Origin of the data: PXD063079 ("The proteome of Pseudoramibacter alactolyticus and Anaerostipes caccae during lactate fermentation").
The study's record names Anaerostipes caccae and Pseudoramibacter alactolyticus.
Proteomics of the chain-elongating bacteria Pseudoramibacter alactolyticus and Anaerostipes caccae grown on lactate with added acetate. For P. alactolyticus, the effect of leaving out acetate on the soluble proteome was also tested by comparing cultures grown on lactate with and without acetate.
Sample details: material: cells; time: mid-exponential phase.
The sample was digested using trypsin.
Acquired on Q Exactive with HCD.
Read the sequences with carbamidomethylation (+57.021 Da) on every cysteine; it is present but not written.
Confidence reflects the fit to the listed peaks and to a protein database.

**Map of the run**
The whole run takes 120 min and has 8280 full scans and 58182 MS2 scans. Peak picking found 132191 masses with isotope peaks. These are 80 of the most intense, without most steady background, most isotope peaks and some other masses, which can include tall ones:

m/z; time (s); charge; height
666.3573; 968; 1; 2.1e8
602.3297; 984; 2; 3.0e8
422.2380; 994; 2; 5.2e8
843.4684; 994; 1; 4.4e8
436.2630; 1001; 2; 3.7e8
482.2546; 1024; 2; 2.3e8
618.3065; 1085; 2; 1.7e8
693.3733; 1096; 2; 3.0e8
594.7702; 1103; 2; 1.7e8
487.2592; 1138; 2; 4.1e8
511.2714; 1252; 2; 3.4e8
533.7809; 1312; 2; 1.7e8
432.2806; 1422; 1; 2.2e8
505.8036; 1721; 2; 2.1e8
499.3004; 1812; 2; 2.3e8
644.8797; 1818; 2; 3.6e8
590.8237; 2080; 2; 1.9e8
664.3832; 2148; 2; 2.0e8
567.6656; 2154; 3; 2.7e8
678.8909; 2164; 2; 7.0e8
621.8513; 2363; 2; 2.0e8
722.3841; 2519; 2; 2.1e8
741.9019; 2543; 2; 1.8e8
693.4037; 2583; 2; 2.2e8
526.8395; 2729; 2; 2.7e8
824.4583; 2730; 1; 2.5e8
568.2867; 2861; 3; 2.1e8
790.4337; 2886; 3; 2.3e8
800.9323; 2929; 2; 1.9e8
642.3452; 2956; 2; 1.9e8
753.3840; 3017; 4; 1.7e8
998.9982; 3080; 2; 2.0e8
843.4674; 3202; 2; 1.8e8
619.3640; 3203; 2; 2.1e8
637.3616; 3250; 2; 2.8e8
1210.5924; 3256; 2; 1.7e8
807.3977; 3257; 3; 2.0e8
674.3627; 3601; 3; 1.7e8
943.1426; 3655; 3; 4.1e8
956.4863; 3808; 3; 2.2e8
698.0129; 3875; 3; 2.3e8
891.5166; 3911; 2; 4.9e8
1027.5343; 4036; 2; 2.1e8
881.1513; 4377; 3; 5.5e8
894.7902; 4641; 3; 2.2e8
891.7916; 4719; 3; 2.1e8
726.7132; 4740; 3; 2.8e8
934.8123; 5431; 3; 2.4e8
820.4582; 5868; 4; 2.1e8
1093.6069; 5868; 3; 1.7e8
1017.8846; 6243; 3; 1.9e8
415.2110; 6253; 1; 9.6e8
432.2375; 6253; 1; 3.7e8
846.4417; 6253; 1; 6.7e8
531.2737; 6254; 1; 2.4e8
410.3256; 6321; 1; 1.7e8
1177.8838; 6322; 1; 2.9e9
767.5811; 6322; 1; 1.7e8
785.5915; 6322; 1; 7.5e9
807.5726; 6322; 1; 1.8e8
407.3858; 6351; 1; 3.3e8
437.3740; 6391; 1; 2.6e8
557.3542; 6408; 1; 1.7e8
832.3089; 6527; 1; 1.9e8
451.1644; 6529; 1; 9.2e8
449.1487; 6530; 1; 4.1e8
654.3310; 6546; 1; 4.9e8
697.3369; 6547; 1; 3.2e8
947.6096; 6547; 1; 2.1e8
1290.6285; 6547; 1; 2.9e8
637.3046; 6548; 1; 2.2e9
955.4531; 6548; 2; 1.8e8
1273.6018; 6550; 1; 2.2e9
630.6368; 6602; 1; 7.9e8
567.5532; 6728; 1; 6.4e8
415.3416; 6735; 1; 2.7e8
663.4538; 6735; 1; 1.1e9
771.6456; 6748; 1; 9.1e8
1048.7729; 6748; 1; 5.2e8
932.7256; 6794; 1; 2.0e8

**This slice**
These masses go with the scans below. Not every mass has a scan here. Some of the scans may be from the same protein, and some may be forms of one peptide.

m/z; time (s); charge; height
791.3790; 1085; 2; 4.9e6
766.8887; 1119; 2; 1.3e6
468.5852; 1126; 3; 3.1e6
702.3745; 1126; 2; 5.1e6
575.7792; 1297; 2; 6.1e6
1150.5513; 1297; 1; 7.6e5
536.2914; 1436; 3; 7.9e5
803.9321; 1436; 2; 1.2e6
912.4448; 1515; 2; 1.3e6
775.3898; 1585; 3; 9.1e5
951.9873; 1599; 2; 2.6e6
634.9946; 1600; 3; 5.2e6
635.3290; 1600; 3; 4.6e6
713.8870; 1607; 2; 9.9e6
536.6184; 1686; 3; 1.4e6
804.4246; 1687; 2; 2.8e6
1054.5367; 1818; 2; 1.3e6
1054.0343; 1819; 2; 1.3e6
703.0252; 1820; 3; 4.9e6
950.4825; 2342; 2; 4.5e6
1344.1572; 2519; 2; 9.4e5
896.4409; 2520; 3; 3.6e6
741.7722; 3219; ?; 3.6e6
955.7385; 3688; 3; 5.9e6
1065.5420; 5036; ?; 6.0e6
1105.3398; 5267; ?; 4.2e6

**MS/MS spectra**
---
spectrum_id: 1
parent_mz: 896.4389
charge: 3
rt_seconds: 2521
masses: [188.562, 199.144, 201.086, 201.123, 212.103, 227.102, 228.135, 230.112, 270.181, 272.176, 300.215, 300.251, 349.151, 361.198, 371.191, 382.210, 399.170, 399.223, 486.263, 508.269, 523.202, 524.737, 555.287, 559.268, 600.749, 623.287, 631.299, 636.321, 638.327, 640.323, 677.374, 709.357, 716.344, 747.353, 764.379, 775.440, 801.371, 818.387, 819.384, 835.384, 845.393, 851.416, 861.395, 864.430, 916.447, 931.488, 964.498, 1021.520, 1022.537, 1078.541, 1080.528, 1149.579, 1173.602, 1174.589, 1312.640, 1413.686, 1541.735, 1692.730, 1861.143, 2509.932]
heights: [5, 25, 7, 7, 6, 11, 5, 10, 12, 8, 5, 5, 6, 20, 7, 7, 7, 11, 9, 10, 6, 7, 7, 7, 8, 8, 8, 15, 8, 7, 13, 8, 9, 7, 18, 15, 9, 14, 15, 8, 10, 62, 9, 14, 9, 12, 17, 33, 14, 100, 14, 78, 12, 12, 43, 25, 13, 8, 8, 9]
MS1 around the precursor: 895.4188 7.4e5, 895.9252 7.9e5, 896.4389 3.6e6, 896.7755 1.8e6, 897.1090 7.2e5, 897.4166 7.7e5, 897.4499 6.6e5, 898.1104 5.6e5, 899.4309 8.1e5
Candidate sequences:
1. VVAESATSTATQQTYAGGISQQFWR	firm
Protein: Glycosyl hydrolase family 25 (HMP0721_0693, E6MFB0)
What each peak is: b2 = 199.144, int(AE) = 201.086, int(IS) = 201.123, int(TQ-H2O) = 212.103, int(GGI) = 228.135, int(TQ) = 230.112, b3 = 270.181, int(YAGG) = 349.151, y2 = 361.198, b4 = 399.223, y3 = 508.269, y4 = 636.321, b7-H2O = 640.323, y5-NH3 = 747.353, y5 = 764.379, y6 = 851.416, y7 = 964.498, y8 = 1021.520, y9 = 1078.541, y10 = 1149.579, y11 = 1312.640, y12 = 1413.686, y13 = 1541.735

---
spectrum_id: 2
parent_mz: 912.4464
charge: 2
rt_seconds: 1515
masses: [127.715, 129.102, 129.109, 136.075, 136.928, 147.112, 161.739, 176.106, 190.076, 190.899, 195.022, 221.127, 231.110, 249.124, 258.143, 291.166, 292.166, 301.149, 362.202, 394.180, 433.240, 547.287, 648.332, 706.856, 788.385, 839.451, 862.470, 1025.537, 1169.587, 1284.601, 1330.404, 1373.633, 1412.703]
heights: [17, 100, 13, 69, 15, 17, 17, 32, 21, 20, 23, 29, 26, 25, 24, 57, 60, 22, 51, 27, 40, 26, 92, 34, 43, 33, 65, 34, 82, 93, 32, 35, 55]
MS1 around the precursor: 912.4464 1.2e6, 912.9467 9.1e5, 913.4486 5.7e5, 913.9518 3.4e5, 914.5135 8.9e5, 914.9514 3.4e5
Candidate sequences:
1. FTYKDGSYTITNAASGK	firm
Protein: Glycosyl hydrolase family 25 (HMP0721_0693, E6MFB0)
What each peak is: y1-H2O = 129.102, imm Y = 136.075, y1 = 147.112, a2 = 221.127, b2-H2O = 231.110, b2 = 249.124, y3 = 291.166, int(YK) = 292.166, int(KDG) = 301.149, y4 = 362.202, b3-H2O = 394.180, y5 = 433.240, y6 = 547.287, y7 = 648.332, y14++ = 706.856, y15++ = 788.385, y9 = 862.470, y10 = 1025.537, y12 = 1169.587, y13 = 1284.601, b12-H2O = 1373.633, y14 = 1412.703

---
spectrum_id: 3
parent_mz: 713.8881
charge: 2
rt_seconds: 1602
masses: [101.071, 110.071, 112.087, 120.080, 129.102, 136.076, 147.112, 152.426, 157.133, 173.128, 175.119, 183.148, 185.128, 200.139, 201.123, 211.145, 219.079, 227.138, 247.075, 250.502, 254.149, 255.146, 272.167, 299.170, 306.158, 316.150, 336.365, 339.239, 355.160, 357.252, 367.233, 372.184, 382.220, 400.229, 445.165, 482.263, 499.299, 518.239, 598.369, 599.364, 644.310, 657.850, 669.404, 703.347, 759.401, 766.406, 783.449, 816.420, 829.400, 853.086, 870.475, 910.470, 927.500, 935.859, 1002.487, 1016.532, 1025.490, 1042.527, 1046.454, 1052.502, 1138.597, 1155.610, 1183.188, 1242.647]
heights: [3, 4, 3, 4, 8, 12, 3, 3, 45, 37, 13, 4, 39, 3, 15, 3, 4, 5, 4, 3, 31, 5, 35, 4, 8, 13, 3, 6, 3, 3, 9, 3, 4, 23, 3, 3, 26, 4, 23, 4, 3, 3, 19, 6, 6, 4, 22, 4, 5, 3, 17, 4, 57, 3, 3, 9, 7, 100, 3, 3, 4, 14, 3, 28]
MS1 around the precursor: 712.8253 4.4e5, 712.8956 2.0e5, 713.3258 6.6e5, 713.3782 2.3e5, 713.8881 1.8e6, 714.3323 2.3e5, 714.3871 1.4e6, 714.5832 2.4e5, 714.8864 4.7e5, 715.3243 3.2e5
Candidate sequences:
1. ALSIDGSNAVVQPR	firm
Protein: Glycosyl hydrolase family 25 (HMP0721_0693, E6MFB0)
What each peak is: imm Q = 101.071, imm R-NH3 = 112.087, a2 = 157.133, int(LS-CO) = 173.128, y1 = 175.119, b2 = 185.128, int(LS) = 201.123, b3-H2O = 254.149, y2-NH3 = 255.146, y2 = 272.167, int(SID) = 316.150, b4-H2O = 367.233, y3-H2O = 382.220, y3 = 400.229, b5-H2O = 482.263, y4 = 499.299, y5 = 598.369, y6 = 669.404, y7 = 783.449, b9 = 829.400, y8 = 870.475, b10-H2O = 910.470, y9 = 927.500, y10-NH3 = 1025.490, y10 = 1042.527, y11-NH3 = 1138.597, b12 = 1155.610, y12 = 1242.647

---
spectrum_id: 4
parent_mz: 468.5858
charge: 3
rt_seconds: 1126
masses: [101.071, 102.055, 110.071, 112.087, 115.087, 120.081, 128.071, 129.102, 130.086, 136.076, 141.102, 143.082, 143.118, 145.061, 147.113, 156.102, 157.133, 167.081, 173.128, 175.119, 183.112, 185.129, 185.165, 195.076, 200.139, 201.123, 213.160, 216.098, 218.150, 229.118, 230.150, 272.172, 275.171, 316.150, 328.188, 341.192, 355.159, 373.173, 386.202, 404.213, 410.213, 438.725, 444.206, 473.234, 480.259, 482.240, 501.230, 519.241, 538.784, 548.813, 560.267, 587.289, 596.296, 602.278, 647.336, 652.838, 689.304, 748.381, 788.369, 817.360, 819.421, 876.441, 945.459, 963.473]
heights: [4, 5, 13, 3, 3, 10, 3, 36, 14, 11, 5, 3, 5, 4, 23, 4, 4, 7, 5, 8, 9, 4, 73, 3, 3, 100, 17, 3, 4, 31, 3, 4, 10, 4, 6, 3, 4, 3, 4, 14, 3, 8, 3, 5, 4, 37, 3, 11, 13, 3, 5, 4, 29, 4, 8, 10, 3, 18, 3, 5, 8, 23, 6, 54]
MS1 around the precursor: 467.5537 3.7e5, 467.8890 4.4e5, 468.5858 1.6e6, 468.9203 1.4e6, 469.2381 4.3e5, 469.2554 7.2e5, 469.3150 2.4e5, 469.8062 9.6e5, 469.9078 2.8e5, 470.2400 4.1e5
Candidate sequences:
1. VLDISGATKDEGAK	firm
Protein: Glycosyl hydrolase family 25 (HMP0721_0693, E6MFB0)
What each peak is: imm E = 102.055, y1-H2O = 129.102, y1-NH3 = 130.086, int(SG) = 145.061, y1 = 147.113, a2 = 185.165, y2-H2O = 200.139, y2-NH3 = 201.123, b2 = 213.160, int(SGA) = 216.098, y2 = 218.150, int(LD) = 229.118, int(TK) = 230.150, y3 = 275.171, int(DIS) = 316.150, b3 = 328.188, int(KDE-H2O) = 355.159, int(KDE) = 373.173, y4-H2O = 386.202, y4 = 404.213, y8++ = 410.213, y9++ = 438.725, y10-H2O++ = 473.234, y10++ = 482.240, y5-H2O = 501.230, y5 = 519.241, y11++ = 538.784, y12-H2O++ = 587.289, y12++ = 596.296, y6 = 647.336, y13++ = 652.838, y7 = 748.381, y8 = 819.421, y9 = 876.441, y10-H2O = 945.459, y10 = 963.473

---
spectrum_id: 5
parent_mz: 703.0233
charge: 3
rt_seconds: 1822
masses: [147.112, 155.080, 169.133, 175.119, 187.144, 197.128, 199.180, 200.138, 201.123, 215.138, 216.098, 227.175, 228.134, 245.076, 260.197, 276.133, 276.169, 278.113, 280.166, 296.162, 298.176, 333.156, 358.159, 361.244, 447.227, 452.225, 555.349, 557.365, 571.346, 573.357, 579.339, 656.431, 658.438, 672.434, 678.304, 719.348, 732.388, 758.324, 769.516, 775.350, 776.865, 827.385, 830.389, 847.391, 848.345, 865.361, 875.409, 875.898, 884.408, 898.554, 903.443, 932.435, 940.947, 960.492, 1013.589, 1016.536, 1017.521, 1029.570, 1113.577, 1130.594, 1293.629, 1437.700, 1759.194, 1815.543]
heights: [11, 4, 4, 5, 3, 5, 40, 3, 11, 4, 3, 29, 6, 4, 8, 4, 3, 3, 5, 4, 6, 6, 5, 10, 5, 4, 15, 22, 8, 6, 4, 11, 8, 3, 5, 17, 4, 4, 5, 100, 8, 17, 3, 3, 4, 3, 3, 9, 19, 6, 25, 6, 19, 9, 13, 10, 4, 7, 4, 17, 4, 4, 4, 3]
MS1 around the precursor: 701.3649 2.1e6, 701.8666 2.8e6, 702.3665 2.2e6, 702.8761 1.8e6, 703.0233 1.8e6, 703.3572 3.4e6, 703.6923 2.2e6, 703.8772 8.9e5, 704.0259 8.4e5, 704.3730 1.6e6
Candidate sequences:
1. LLLNTDGSYNLKPACSNAR	firm
Protein: Glycosyl hydrolase family 25 (HMP0721_0693, E6MFB0)
What each peak is: y1 = 175.119, a2 = 199.180, int(LN-CO) = 200.138, int(NT) = 216.098, b2 = 227.175, int(LN) = 228.134, int(YN) = 278.113, y4 = 447.227, y8++ = 452.225, b5 = 555.349, y6 = 678.304, y13++ = 719.348, y7-NH3 = 758.324, y7 = 775.350, y14++ = 776.865, y15++ = 827.385, y16-H2O++ = 875.409, y16-NH3++ = 875.898, y16++ = 884.408, y8 = 903.443, y17-NH3++ = 932.435, y17++ = 940.947, y9 = 1016.536, y11 = 1293.629, y13 = 1437.700

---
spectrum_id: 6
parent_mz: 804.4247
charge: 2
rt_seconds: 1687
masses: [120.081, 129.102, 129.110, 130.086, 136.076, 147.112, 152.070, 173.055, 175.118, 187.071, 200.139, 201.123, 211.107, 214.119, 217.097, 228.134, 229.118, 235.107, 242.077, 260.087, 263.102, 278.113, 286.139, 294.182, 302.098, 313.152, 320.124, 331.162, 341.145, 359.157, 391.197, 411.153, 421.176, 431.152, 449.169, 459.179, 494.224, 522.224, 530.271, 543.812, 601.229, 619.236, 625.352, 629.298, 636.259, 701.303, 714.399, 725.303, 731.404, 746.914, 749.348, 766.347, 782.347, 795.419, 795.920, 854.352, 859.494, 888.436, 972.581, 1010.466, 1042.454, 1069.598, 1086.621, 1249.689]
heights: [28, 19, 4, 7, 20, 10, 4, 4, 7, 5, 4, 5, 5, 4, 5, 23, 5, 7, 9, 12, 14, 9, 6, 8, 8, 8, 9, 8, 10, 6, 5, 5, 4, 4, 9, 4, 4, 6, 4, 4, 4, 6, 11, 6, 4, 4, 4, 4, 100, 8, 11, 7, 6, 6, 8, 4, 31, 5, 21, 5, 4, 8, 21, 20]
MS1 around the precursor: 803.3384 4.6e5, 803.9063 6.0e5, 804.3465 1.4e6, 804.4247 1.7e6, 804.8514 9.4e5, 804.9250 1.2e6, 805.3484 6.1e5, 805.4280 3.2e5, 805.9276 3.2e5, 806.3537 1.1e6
Candidate sequences:
1. N[Deamidated]GSVYNLKPASSLTR	firm
Protein: Glycosyl hydrolase family 25 (HMP0721_0693, E6MFB0)
What each peak is: imm Y = 136.076, b2 = 173.055, y1 = 175.118, int(NL-CO) = 200.139, int(SL) = 201.123, int(NL) = 228.134, b3-H2O = 242.077, b3 = 260.087, int(YN) = 278.113, a4 = 331.162, b4-H2O = 341.145, b4 = 359.157, int(YNL) = 391.197, a5 = 494.224, b5 = 522.224, y10++ = 543.812, b6-NH3 = 619.236, y11++ = 625.352, b6 = 636.259, y7 = 731.404, y14++ = 746.914, b7 = 749.348, p-H2O++ = 795.419, p-NH3++ = 795.920, y8 = 859.494, y9 = 972.581, y10-NH3 = 1069.598, y10 = 1086.621, y11 = 1249.689

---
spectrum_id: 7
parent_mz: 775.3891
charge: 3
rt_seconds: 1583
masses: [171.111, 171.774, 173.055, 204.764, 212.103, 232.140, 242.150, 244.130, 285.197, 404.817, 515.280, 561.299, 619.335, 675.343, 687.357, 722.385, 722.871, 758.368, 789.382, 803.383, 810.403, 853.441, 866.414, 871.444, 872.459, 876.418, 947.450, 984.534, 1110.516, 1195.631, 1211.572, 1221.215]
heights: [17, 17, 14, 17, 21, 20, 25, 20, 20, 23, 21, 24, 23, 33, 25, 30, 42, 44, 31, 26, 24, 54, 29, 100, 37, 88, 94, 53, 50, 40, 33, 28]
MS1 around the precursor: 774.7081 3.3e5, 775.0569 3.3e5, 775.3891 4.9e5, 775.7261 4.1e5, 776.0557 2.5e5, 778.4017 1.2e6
Candidate sequences:
1. GAIDKN[Deamidated]GTIIQTYASNNTNAQK picked at isotope +1	good
Protein: Glycosyl hydrolase family 25 (HMP0721_0693, E6MFB0)
What each peak is: int(N[Deamidated]G) = 173.055, b3 = 242.150, int(DK) = 244.130, y5 = 561.299, y6 = 675.343, b8 = 758.368, y7 = 789.382, b9-H2O = 853.441, b9 = 871.444, y8 = 876.418, y9 = 947.450, b10 = 984.534, y10 = 1110.516, b12-H2O = 1195.631, y11 = 1211.572

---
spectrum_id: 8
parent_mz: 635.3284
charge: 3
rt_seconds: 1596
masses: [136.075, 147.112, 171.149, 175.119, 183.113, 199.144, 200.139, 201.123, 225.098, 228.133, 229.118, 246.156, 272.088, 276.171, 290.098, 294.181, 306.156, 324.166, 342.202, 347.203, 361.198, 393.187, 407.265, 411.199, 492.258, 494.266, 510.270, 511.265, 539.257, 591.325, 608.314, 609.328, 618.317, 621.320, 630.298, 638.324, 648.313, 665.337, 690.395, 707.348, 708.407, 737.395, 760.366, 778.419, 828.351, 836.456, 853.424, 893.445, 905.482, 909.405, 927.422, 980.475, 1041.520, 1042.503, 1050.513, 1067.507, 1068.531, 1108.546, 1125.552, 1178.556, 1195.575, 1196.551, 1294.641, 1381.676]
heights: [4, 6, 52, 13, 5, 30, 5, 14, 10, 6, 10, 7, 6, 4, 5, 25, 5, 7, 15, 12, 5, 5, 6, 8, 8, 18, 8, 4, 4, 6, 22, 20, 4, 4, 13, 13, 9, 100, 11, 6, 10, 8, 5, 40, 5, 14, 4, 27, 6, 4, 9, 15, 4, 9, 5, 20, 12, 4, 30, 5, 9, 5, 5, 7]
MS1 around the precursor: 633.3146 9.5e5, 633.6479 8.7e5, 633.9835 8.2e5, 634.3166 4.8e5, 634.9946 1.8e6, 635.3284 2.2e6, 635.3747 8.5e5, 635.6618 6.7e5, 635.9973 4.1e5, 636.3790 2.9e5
Candidate sequences:
1. VVVSHSVQSSDLGNFTAR picked at isotope +1	firm
Protein: Glycosyl hydrolase family 25 (HMP0721_0693, E6MFB0)
What each peak is: a2 = 171.149, y1 = 175.119, b2 = 199.144, int(VQ-CO) = 200.139, int(DL-CO) = 201.123, int(SH) = 225.098, int(VQ) = 228.133, int(DL) = 229.118, y2 = 246.156, int(SSD-H2O) = 272.088, int(SSD) = 290.098, y6-H2O++ = 324.166, y3 = 347.203, int(VSHS) = 411.199, y4 = 494.266, b6-H2O = 591.325, y5 = 608.314, b6 = 609.328, y6-NH3 = 648.313, y6 = 665.337, b7-H2O = 690.395, b7 = 708.407, y7 = 778.419, b8 = 836.456, y8 = 893.445, b9-H2O = 905.482, y9 = 980.475, y10 = 1067.507, b11 = 1125.552, y11-NH3 = 1178.556, y11 = 1195.575, y12 = 1294.641, y13 = 1381.676

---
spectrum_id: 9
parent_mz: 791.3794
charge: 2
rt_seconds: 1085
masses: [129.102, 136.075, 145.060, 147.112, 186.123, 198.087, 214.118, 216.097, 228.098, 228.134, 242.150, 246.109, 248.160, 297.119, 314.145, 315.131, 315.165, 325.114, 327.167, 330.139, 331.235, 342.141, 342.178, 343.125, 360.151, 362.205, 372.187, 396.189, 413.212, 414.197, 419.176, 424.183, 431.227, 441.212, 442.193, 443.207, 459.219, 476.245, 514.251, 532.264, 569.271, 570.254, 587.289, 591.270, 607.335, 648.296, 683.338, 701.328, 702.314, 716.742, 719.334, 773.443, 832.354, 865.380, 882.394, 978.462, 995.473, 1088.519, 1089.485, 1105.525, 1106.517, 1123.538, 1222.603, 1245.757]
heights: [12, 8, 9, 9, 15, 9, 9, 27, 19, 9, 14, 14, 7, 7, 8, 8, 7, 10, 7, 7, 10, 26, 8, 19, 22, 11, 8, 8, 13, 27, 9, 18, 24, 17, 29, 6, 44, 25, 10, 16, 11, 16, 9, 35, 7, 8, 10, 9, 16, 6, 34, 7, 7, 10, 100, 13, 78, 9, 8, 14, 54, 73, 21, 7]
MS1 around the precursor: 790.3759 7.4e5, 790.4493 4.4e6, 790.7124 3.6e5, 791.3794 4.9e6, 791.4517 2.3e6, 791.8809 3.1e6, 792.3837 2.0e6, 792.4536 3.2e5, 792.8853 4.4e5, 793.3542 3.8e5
Candidate sequences:
1. SGTNVQLYQDNNTK	firm
Protein: Glycosyl hydrolase family 25 (HMP0721_0693, E6MFB0)
What each peak is: y1-H2O = 129.102, imm Y = 136.075, b2 = 145.060, y1 = 147.112, int(NV-CO) = 186.123, int(TN-H2O) = 198.087, int(NV) = 214.118, int(TN) = 216.097, b3-H2O = 228.098, int(VQ) = 228.134, int(QL) = 242.150, b3 = 246.109, y2 = 248.160, int(TNV) = 315.165, int(NNT) = 330.139, b4-H2O = 342.141, int(NVQ) = 342.178, b4-NH3 = 343.125, b4 = 360.151, y3 = 362.205, int(GTNV) = 372.187, a5 = 431.227, b5-H2O = 441.212, b5-NH3 = 442.193, b5 = 459.219, y4 = 476.245, b6-H2O = 569.271, b6-NH3 = 570.254, y5 = 591.270, b7-NH3 = 683.338, y6-H2O = 701.328, y6-NH3 = 702.314, y6 = 719.334, y7 = 882.394, y8-NH3 = 978.462, y8 = 995.473, b10-NH3 = 1089.485, y9-H2O = 1105.525, b10 = 1106.517, y9 = 1123.538, y10 = 1222.603

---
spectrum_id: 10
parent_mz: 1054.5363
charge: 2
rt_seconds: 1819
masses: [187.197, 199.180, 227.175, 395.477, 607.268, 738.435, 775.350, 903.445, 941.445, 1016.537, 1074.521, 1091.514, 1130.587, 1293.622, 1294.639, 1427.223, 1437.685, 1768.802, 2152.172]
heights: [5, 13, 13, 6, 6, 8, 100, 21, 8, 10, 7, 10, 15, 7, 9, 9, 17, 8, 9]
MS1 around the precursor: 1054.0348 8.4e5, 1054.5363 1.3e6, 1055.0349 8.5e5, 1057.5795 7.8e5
Candidate sequences:
1. LLLNTDGSYNLKPACSNAR picked at isotope +1	fair
2. LLLN[Deamidated]TDGSYNLKPACSNAR	speculative
The extra dalton could be deamidation or an isotope peak.
Protein: Glycosyl hydrolase family 25 (HMP0721_0693, E6MFB0)
What each peak is, taking the likeliest candidate: a2 = 199.180, b2 = 227.175, y5 = 607.268, y7 = 775.350, y8 = 903.445, y9 = 1016.537, b10-NH3 = 1074.521, y10 = 1130.587, y11 = 1293.622, y13 = 1437.685

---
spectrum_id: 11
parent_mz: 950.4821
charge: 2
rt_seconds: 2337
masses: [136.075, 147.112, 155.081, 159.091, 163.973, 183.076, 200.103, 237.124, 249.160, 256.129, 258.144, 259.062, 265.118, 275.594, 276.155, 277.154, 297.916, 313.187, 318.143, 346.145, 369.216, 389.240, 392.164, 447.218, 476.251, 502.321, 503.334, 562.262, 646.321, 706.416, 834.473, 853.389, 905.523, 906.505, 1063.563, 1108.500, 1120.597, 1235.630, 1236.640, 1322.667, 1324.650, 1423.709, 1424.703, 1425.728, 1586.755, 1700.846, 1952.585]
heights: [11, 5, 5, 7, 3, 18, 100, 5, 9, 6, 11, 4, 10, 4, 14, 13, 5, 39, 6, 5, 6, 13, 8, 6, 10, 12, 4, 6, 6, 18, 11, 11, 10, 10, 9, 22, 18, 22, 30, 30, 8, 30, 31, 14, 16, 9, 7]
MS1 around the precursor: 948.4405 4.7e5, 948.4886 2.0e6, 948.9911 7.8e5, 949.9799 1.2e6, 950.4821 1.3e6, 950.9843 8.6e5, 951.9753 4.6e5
Candidate sequences:
1. AQLYTSN[Deamidated]GSAAQGFLIEK picked at isotope +1	good
Protein: Glycosyl hydrolase family 25 (HMP0721_0693, E6MFB0)
What each peak is: imm Y = 136.075, y1 = 147.112, b2-NH3 = 183.076, b2 = 200.103, int(YT-CO) = 237.124, int(LY-CO) = 249.160, y2-H2O = 258.144, int(YT) = 265.118, y2 = 276.155, int(LY) = 277.154, b3 = 313.187, y3 = 389.240, b4 = 476.251, y4 = 502.321, b6-H2O = 646.321, y6 = 706.416, y7 = 834.473, y8 = 905.523, y10 = 1063.563, y11 = 1120.597, y12 = 1235.630, y12 isotope = 1236.640, y13 = 1322.667, y14 = 1423.709, y14 isotope = 1424.703, y15 = 1586.755

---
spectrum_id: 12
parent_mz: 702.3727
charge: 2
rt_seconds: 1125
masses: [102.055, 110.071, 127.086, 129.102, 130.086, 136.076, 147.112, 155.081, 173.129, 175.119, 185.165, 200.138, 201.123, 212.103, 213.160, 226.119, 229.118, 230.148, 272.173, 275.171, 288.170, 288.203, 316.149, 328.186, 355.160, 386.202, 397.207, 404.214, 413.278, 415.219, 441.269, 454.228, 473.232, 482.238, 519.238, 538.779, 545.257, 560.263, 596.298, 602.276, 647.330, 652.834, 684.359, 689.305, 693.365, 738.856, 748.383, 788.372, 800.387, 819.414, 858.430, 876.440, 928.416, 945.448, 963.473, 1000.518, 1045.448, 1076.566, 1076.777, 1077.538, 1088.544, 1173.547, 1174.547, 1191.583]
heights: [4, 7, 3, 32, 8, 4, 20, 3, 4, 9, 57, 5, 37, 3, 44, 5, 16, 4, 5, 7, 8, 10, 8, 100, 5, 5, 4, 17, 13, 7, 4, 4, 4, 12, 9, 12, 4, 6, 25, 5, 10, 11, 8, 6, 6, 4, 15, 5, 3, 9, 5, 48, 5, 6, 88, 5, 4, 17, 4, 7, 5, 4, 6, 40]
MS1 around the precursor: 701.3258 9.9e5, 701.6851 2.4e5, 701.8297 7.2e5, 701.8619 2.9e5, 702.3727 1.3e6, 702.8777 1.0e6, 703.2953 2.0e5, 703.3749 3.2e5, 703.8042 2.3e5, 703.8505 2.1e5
The same neutral mass as scan 4, in a different charge state and at about the same time. Recurring here: scan 4's y7, y8, y9, y10, y10++, y11++, y12++ and y13++.
Candidate sequences:
1. VLDISGATKDEGAK	firm
Protein: Glycosyl hydrolase family 25 (HMP0721_0693, E6MFB0)
What each peak is: imm E = 102.055, y1-H2O = 129.102, y1-NH3 = 130.086, y1 = 147.112, a2 = 185.165, y2-H2O = 200.138, y2-NH3 = 201.123, b2 = 213.160, int(LD) = 229.118, int(TK) = 230.148, y3 = 275.171, int(DIS) = 316.149, b3 = 328.186, y4-H2O = 386.202, y4 = 404.214, a4 = 413.278, b4 = 441.269, y10-H2O++ = 473.232, y10++ = 482.238, y5 = 519.238, y11++ = 538.779, y12++ = 596.298, y6 = 647.330, y13++ = 652.834, p-H2O++ = 693.365, y7 = 748.383, y8 = 819.414, y9-H2O = 858.430, y9 = 876.440, y10-H2O = 945.448, y10 = 963.473, b10 = 1000.518, y11 = 1076.566, y12-NH3 = 1174.547, y12 = 1191.583

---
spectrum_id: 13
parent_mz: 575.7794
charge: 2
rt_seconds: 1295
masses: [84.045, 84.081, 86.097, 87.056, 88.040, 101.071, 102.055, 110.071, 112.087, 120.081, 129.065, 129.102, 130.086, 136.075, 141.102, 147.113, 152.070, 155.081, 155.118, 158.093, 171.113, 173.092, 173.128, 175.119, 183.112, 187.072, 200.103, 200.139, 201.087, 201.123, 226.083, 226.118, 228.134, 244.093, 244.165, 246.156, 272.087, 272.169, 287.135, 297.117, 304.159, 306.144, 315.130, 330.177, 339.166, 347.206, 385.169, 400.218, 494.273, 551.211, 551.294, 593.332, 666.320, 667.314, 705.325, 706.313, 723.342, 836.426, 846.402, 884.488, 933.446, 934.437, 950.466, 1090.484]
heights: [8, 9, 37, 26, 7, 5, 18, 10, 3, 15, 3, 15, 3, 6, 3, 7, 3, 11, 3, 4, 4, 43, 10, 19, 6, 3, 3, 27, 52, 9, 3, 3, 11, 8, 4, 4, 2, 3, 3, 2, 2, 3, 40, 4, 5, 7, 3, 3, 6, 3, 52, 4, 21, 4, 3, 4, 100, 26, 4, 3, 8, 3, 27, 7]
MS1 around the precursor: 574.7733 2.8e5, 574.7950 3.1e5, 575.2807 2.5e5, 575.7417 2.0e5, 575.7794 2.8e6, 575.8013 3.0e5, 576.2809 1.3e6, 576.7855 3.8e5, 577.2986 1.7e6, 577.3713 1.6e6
Candidate sequences:
1. AENLGDGFTAR	firm
Protein: Glycosyl hydrolase family 25 (HMP0721_0693, E6MFB0)
What each peak is: imm E-H2O = 84.045, imm L/I = 86.097, imm N = 87.056, imm D = 88.040, imm E = 102.055, imm R-NH3 = 112.087, imm F = 120.081, y1-NH3 = 158.093, int(LG) = 171.113, a2 = 173.092, y1 = 175.119, int(NL-CO) = 200.139, b2 = 201.087, int(EN-H2O) = 226.083, int(NL) = 228.134, int(EN) = 244.093, y2 = 246.156, a3 = 287.135, b3-H2O = 297.117, int(GFT) = 306.144, b3 = 315.130, y3-NH3 = 330.177, y3 = 347.206, y4 = 494.273, y5 = 551.294, y6 = 666.320, y7-H2O = 705.325, y7-NH3 = 706.313, y7 = 723.342, y8 = 836.426, y9-NH3 = 933.446, y9 = 950.466

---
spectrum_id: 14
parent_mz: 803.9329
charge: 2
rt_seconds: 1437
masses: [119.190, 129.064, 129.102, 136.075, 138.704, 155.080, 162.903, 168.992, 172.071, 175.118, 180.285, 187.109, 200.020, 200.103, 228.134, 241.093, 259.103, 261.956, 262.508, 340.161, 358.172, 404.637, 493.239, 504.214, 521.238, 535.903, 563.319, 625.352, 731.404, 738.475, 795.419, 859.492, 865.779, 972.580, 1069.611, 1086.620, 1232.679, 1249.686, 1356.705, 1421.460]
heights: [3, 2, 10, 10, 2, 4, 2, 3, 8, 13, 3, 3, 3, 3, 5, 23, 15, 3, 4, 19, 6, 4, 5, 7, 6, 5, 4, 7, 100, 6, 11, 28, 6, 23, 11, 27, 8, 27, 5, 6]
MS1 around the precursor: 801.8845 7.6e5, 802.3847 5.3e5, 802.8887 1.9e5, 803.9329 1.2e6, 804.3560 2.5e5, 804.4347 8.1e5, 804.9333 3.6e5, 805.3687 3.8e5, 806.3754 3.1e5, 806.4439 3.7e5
Compared with scan 6, this peptide measures about 0.98 Da lighter. The peaks in common include that scan's y1, y7, y8, y9, y10, y11 and y11++. Shifted by that mass: that scan's b2 to 172.071, b3 to 259.103, b4 to 358.172, b5 to 521.238.
Candidate sequences:
1. NGSVYNLKPASSLTR	firm
Protein: Glycosyl hydrolase family 25 (HMP0721_0693, E6MFB0)
What each peak is: imm Y = 136.075, b2 = 172.071, y1 = 175.118, int(SV) = 187.109, int(NL) = 228.134, b3-H2O = 241.093, b3 = 259.103, b4-H2O = 340.161, b4 = 358.172, a5 = 493.239, b5-NH3 = 504.214, b5 = 521.238, y5 = 563.319, y11++ = 625.352, y7 = 731.404, p-NH3++ = 795.419, y8 = 859.492, y9 = 972.580, y10-NH3 = 1069.611, y10 = 1086.620, y11-NH3 = 1232.679, y11 = 1249.686

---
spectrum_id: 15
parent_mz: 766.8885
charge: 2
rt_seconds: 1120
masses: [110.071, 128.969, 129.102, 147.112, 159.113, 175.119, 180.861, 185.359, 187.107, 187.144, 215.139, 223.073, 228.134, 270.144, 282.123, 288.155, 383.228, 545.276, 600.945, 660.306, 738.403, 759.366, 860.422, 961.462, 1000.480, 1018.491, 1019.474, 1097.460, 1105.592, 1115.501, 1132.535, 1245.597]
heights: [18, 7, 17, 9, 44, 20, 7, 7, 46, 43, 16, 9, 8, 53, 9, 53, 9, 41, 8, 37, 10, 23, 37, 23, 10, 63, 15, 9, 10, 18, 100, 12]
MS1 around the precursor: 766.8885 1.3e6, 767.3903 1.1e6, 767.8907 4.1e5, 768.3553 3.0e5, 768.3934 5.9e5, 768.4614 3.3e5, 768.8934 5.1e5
Candidate sequences:
1. SVTINGTTVDQQNR	firm
Protein: Glycosyl hydrolase family 25 (HMP0721_0693, E6MFB0)
What each peak is: a2 = 159.113, y1 = 175.119, b2 = 187.107, int(TI-CO) = 187.144, int(TI) = 215.139, int(IN) = 228.134, b3-H2O = 270.144, b3 = 288.155, b4-H2O = 383.228, y4 = 545.276, y5 = 660.306, y7 = 860.422, y8 = 961.462, y9-H2O = 1000.480, y9 = 1018.491, y10-NH3 = 1115.501, y10 = 1132.535

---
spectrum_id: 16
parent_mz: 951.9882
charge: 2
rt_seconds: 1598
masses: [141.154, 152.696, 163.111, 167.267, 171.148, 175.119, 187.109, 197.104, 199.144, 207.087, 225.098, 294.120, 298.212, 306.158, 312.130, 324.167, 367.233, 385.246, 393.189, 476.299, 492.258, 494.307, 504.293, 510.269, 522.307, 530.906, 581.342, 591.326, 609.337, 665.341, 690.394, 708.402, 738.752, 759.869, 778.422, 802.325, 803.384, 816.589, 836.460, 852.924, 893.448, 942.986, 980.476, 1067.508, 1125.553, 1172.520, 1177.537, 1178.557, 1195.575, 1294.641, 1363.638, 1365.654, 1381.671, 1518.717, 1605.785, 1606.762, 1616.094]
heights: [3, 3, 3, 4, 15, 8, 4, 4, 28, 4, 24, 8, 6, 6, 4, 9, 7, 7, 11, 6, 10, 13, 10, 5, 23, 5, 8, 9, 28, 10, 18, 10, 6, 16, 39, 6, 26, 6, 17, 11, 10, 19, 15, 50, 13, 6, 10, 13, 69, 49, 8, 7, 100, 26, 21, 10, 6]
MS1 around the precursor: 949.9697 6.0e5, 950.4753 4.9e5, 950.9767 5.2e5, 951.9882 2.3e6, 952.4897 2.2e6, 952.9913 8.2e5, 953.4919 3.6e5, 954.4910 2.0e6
Candidate sequences:
1. VVVSHSVQSSDLGNFTAR	firm
Protein: Glycosyl hydrolase family 25 (HMP0721_0693, E6MFB0)
What each peak is: a2 = 171.148, y1 = 175.119, int(VS) = 187.109, int(SH-CO) = 197.104, b2 = 199.144, int(SH-H2O) = 207.087, int(SH) = 225.098, int(SHS-H2O) = 294.120, b3 = 298.212, int(VSH-H2O) = 306.158, int(SHS) = 312.130, int(VSH) = 324.167, b4-H2O = 367.233, b4 = 385.246, a5 = 494.307, b5-H2O = 504.293, b5 = 522.307, a6 = 581.342, b6-H2O = 591.326, b6 = 609.337, y6 = 665.341, b7-H2O = 690.394, b7 = 708.402, y14++ = 759.869, y7 = 778.422, y15++ = 803.384, b8 = 836.460, y16++ = 852.924, y8 = 893.448, p-H2O++ = 942.986, y9 = 980.476, y10 = 1067.508, b11 = 1125.553, y11-NH3 = 1178.557, y11 = 1195.575, y12 = 1294.641, y13-H2O = 1363.638, y13 = 1381.671, y14 = 1518.717, y15 = 1605.785

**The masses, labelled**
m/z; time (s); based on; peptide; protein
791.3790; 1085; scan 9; SGTNVQLYQDNNTK; Glycosyl hydrolase family 25 (E6MFB0)
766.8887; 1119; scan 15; SVTINGTTVDQQNR; Glycosyl hydrolase family 25 (E6MFB0)
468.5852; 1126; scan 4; VLDISGATKDEGAK; Glycosyl hydrolase family 25 (E6MFB0)
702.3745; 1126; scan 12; VLDISGATKDEGAK; Glycosyl hydrolase family 25 (E6MFB0)
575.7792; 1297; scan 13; AENLGDGFTAR; Glycosyl hydrolase family 25 (E6MFB0)
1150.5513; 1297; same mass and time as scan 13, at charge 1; AENLGDGFTAR; Glycosyl hydrolase family 25 (E6MFB0)
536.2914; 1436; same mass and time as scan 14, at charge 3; NGSVYNLKPASSLTR; Glycosyl hydrolase family 25 (E6MFB0)
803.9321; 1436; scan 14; NGSVYNLKPASSLTR; Glycosyl hydrolase family 25 (E6MFB0)
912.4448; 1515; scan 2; FTYKDGSYTITNAASGK; Glycosyl hydrolase family 25 (E6MFB0)
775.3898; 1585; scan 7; GAIDKN[Deamidated]GTIIQTYASNNTNAQK picked at isotope +1; Glycosyl hydrolase family 25 (E6MFB0)
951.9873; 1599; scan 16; VVVSHSVQSSDLGNFTAR; Glycosyl hydrolase family 25 (E6MFB0)
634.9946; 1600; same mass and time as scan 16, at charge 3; VVVSHSVQSSDLGNFTAR; Glycosyl hydrolase family 25 (E6MFB0)
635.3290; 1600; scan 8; VVVSHSVQSSDLGNFTAR picked at isotope +1; Glycosyl hydrolase family 25 (E6MFB0)
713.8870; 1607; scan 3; ALSIDGSNAVVQPR; Glycosyl hydrolase family 25 (E6MFB0)
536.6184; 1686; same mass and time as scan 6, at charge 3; N[Deamidated]GSVYNLKPASSLTR; Glycosyl hydrolase family 25 (E6MFB0)
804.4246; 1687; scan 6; N[Deamidated]GSVYNLKPASSLTR; Glycosyl hydrolase family 25 (E6MFB0)
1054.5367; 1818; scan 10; LLLNTDGSYNLKPACSNAR picked at isotope +1 (uncertain); Glycosyl hydrolase family 25 (E6MFB0)
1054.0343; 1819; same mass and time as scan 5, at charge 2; LLLNTDGSYNLKPACSNAR; Glycosyl hydrolase family 25 (E6MFB0)
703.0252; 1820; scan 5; LLLNTDGSYNLKPACSNAR; Glycosyl hydrolase family 25 (E6MFB0)
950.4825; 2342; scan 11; AQLYTSN[Deamidated]GSAAQGFLIEK picked at isotope +1; Glycosyl hydrolase family 25 (E6MFB0)
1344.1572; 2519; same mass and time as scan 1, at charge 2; VVAESATSTATQQTYAGGISQQFWR; Glycosyl hydrolase family 25 (E6MFB0)
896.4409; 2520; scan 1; VVAESATSTATQQTYAGGISQQFWR; Glycosyl hydrolase family 25 (E6MFB0)
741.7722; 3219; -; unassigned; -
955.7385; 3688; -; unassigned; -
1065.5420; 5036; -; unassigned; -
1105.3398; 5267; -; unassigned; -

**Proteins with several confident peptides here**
- Scans 1, 2, 3, 4, 5, 6, 7, 8, 9, 10, 11, 12, 13, 14, 15 and 16: 12 peptides of Glycosyl hydrolase family 25 (HMP0721_0693, E6MFB0). These scans cover residues 83-101, 113-126, 132-149, 156-169, 306-347, 353-374, 380-426, 435-445 and 454-467 of its 788 residues.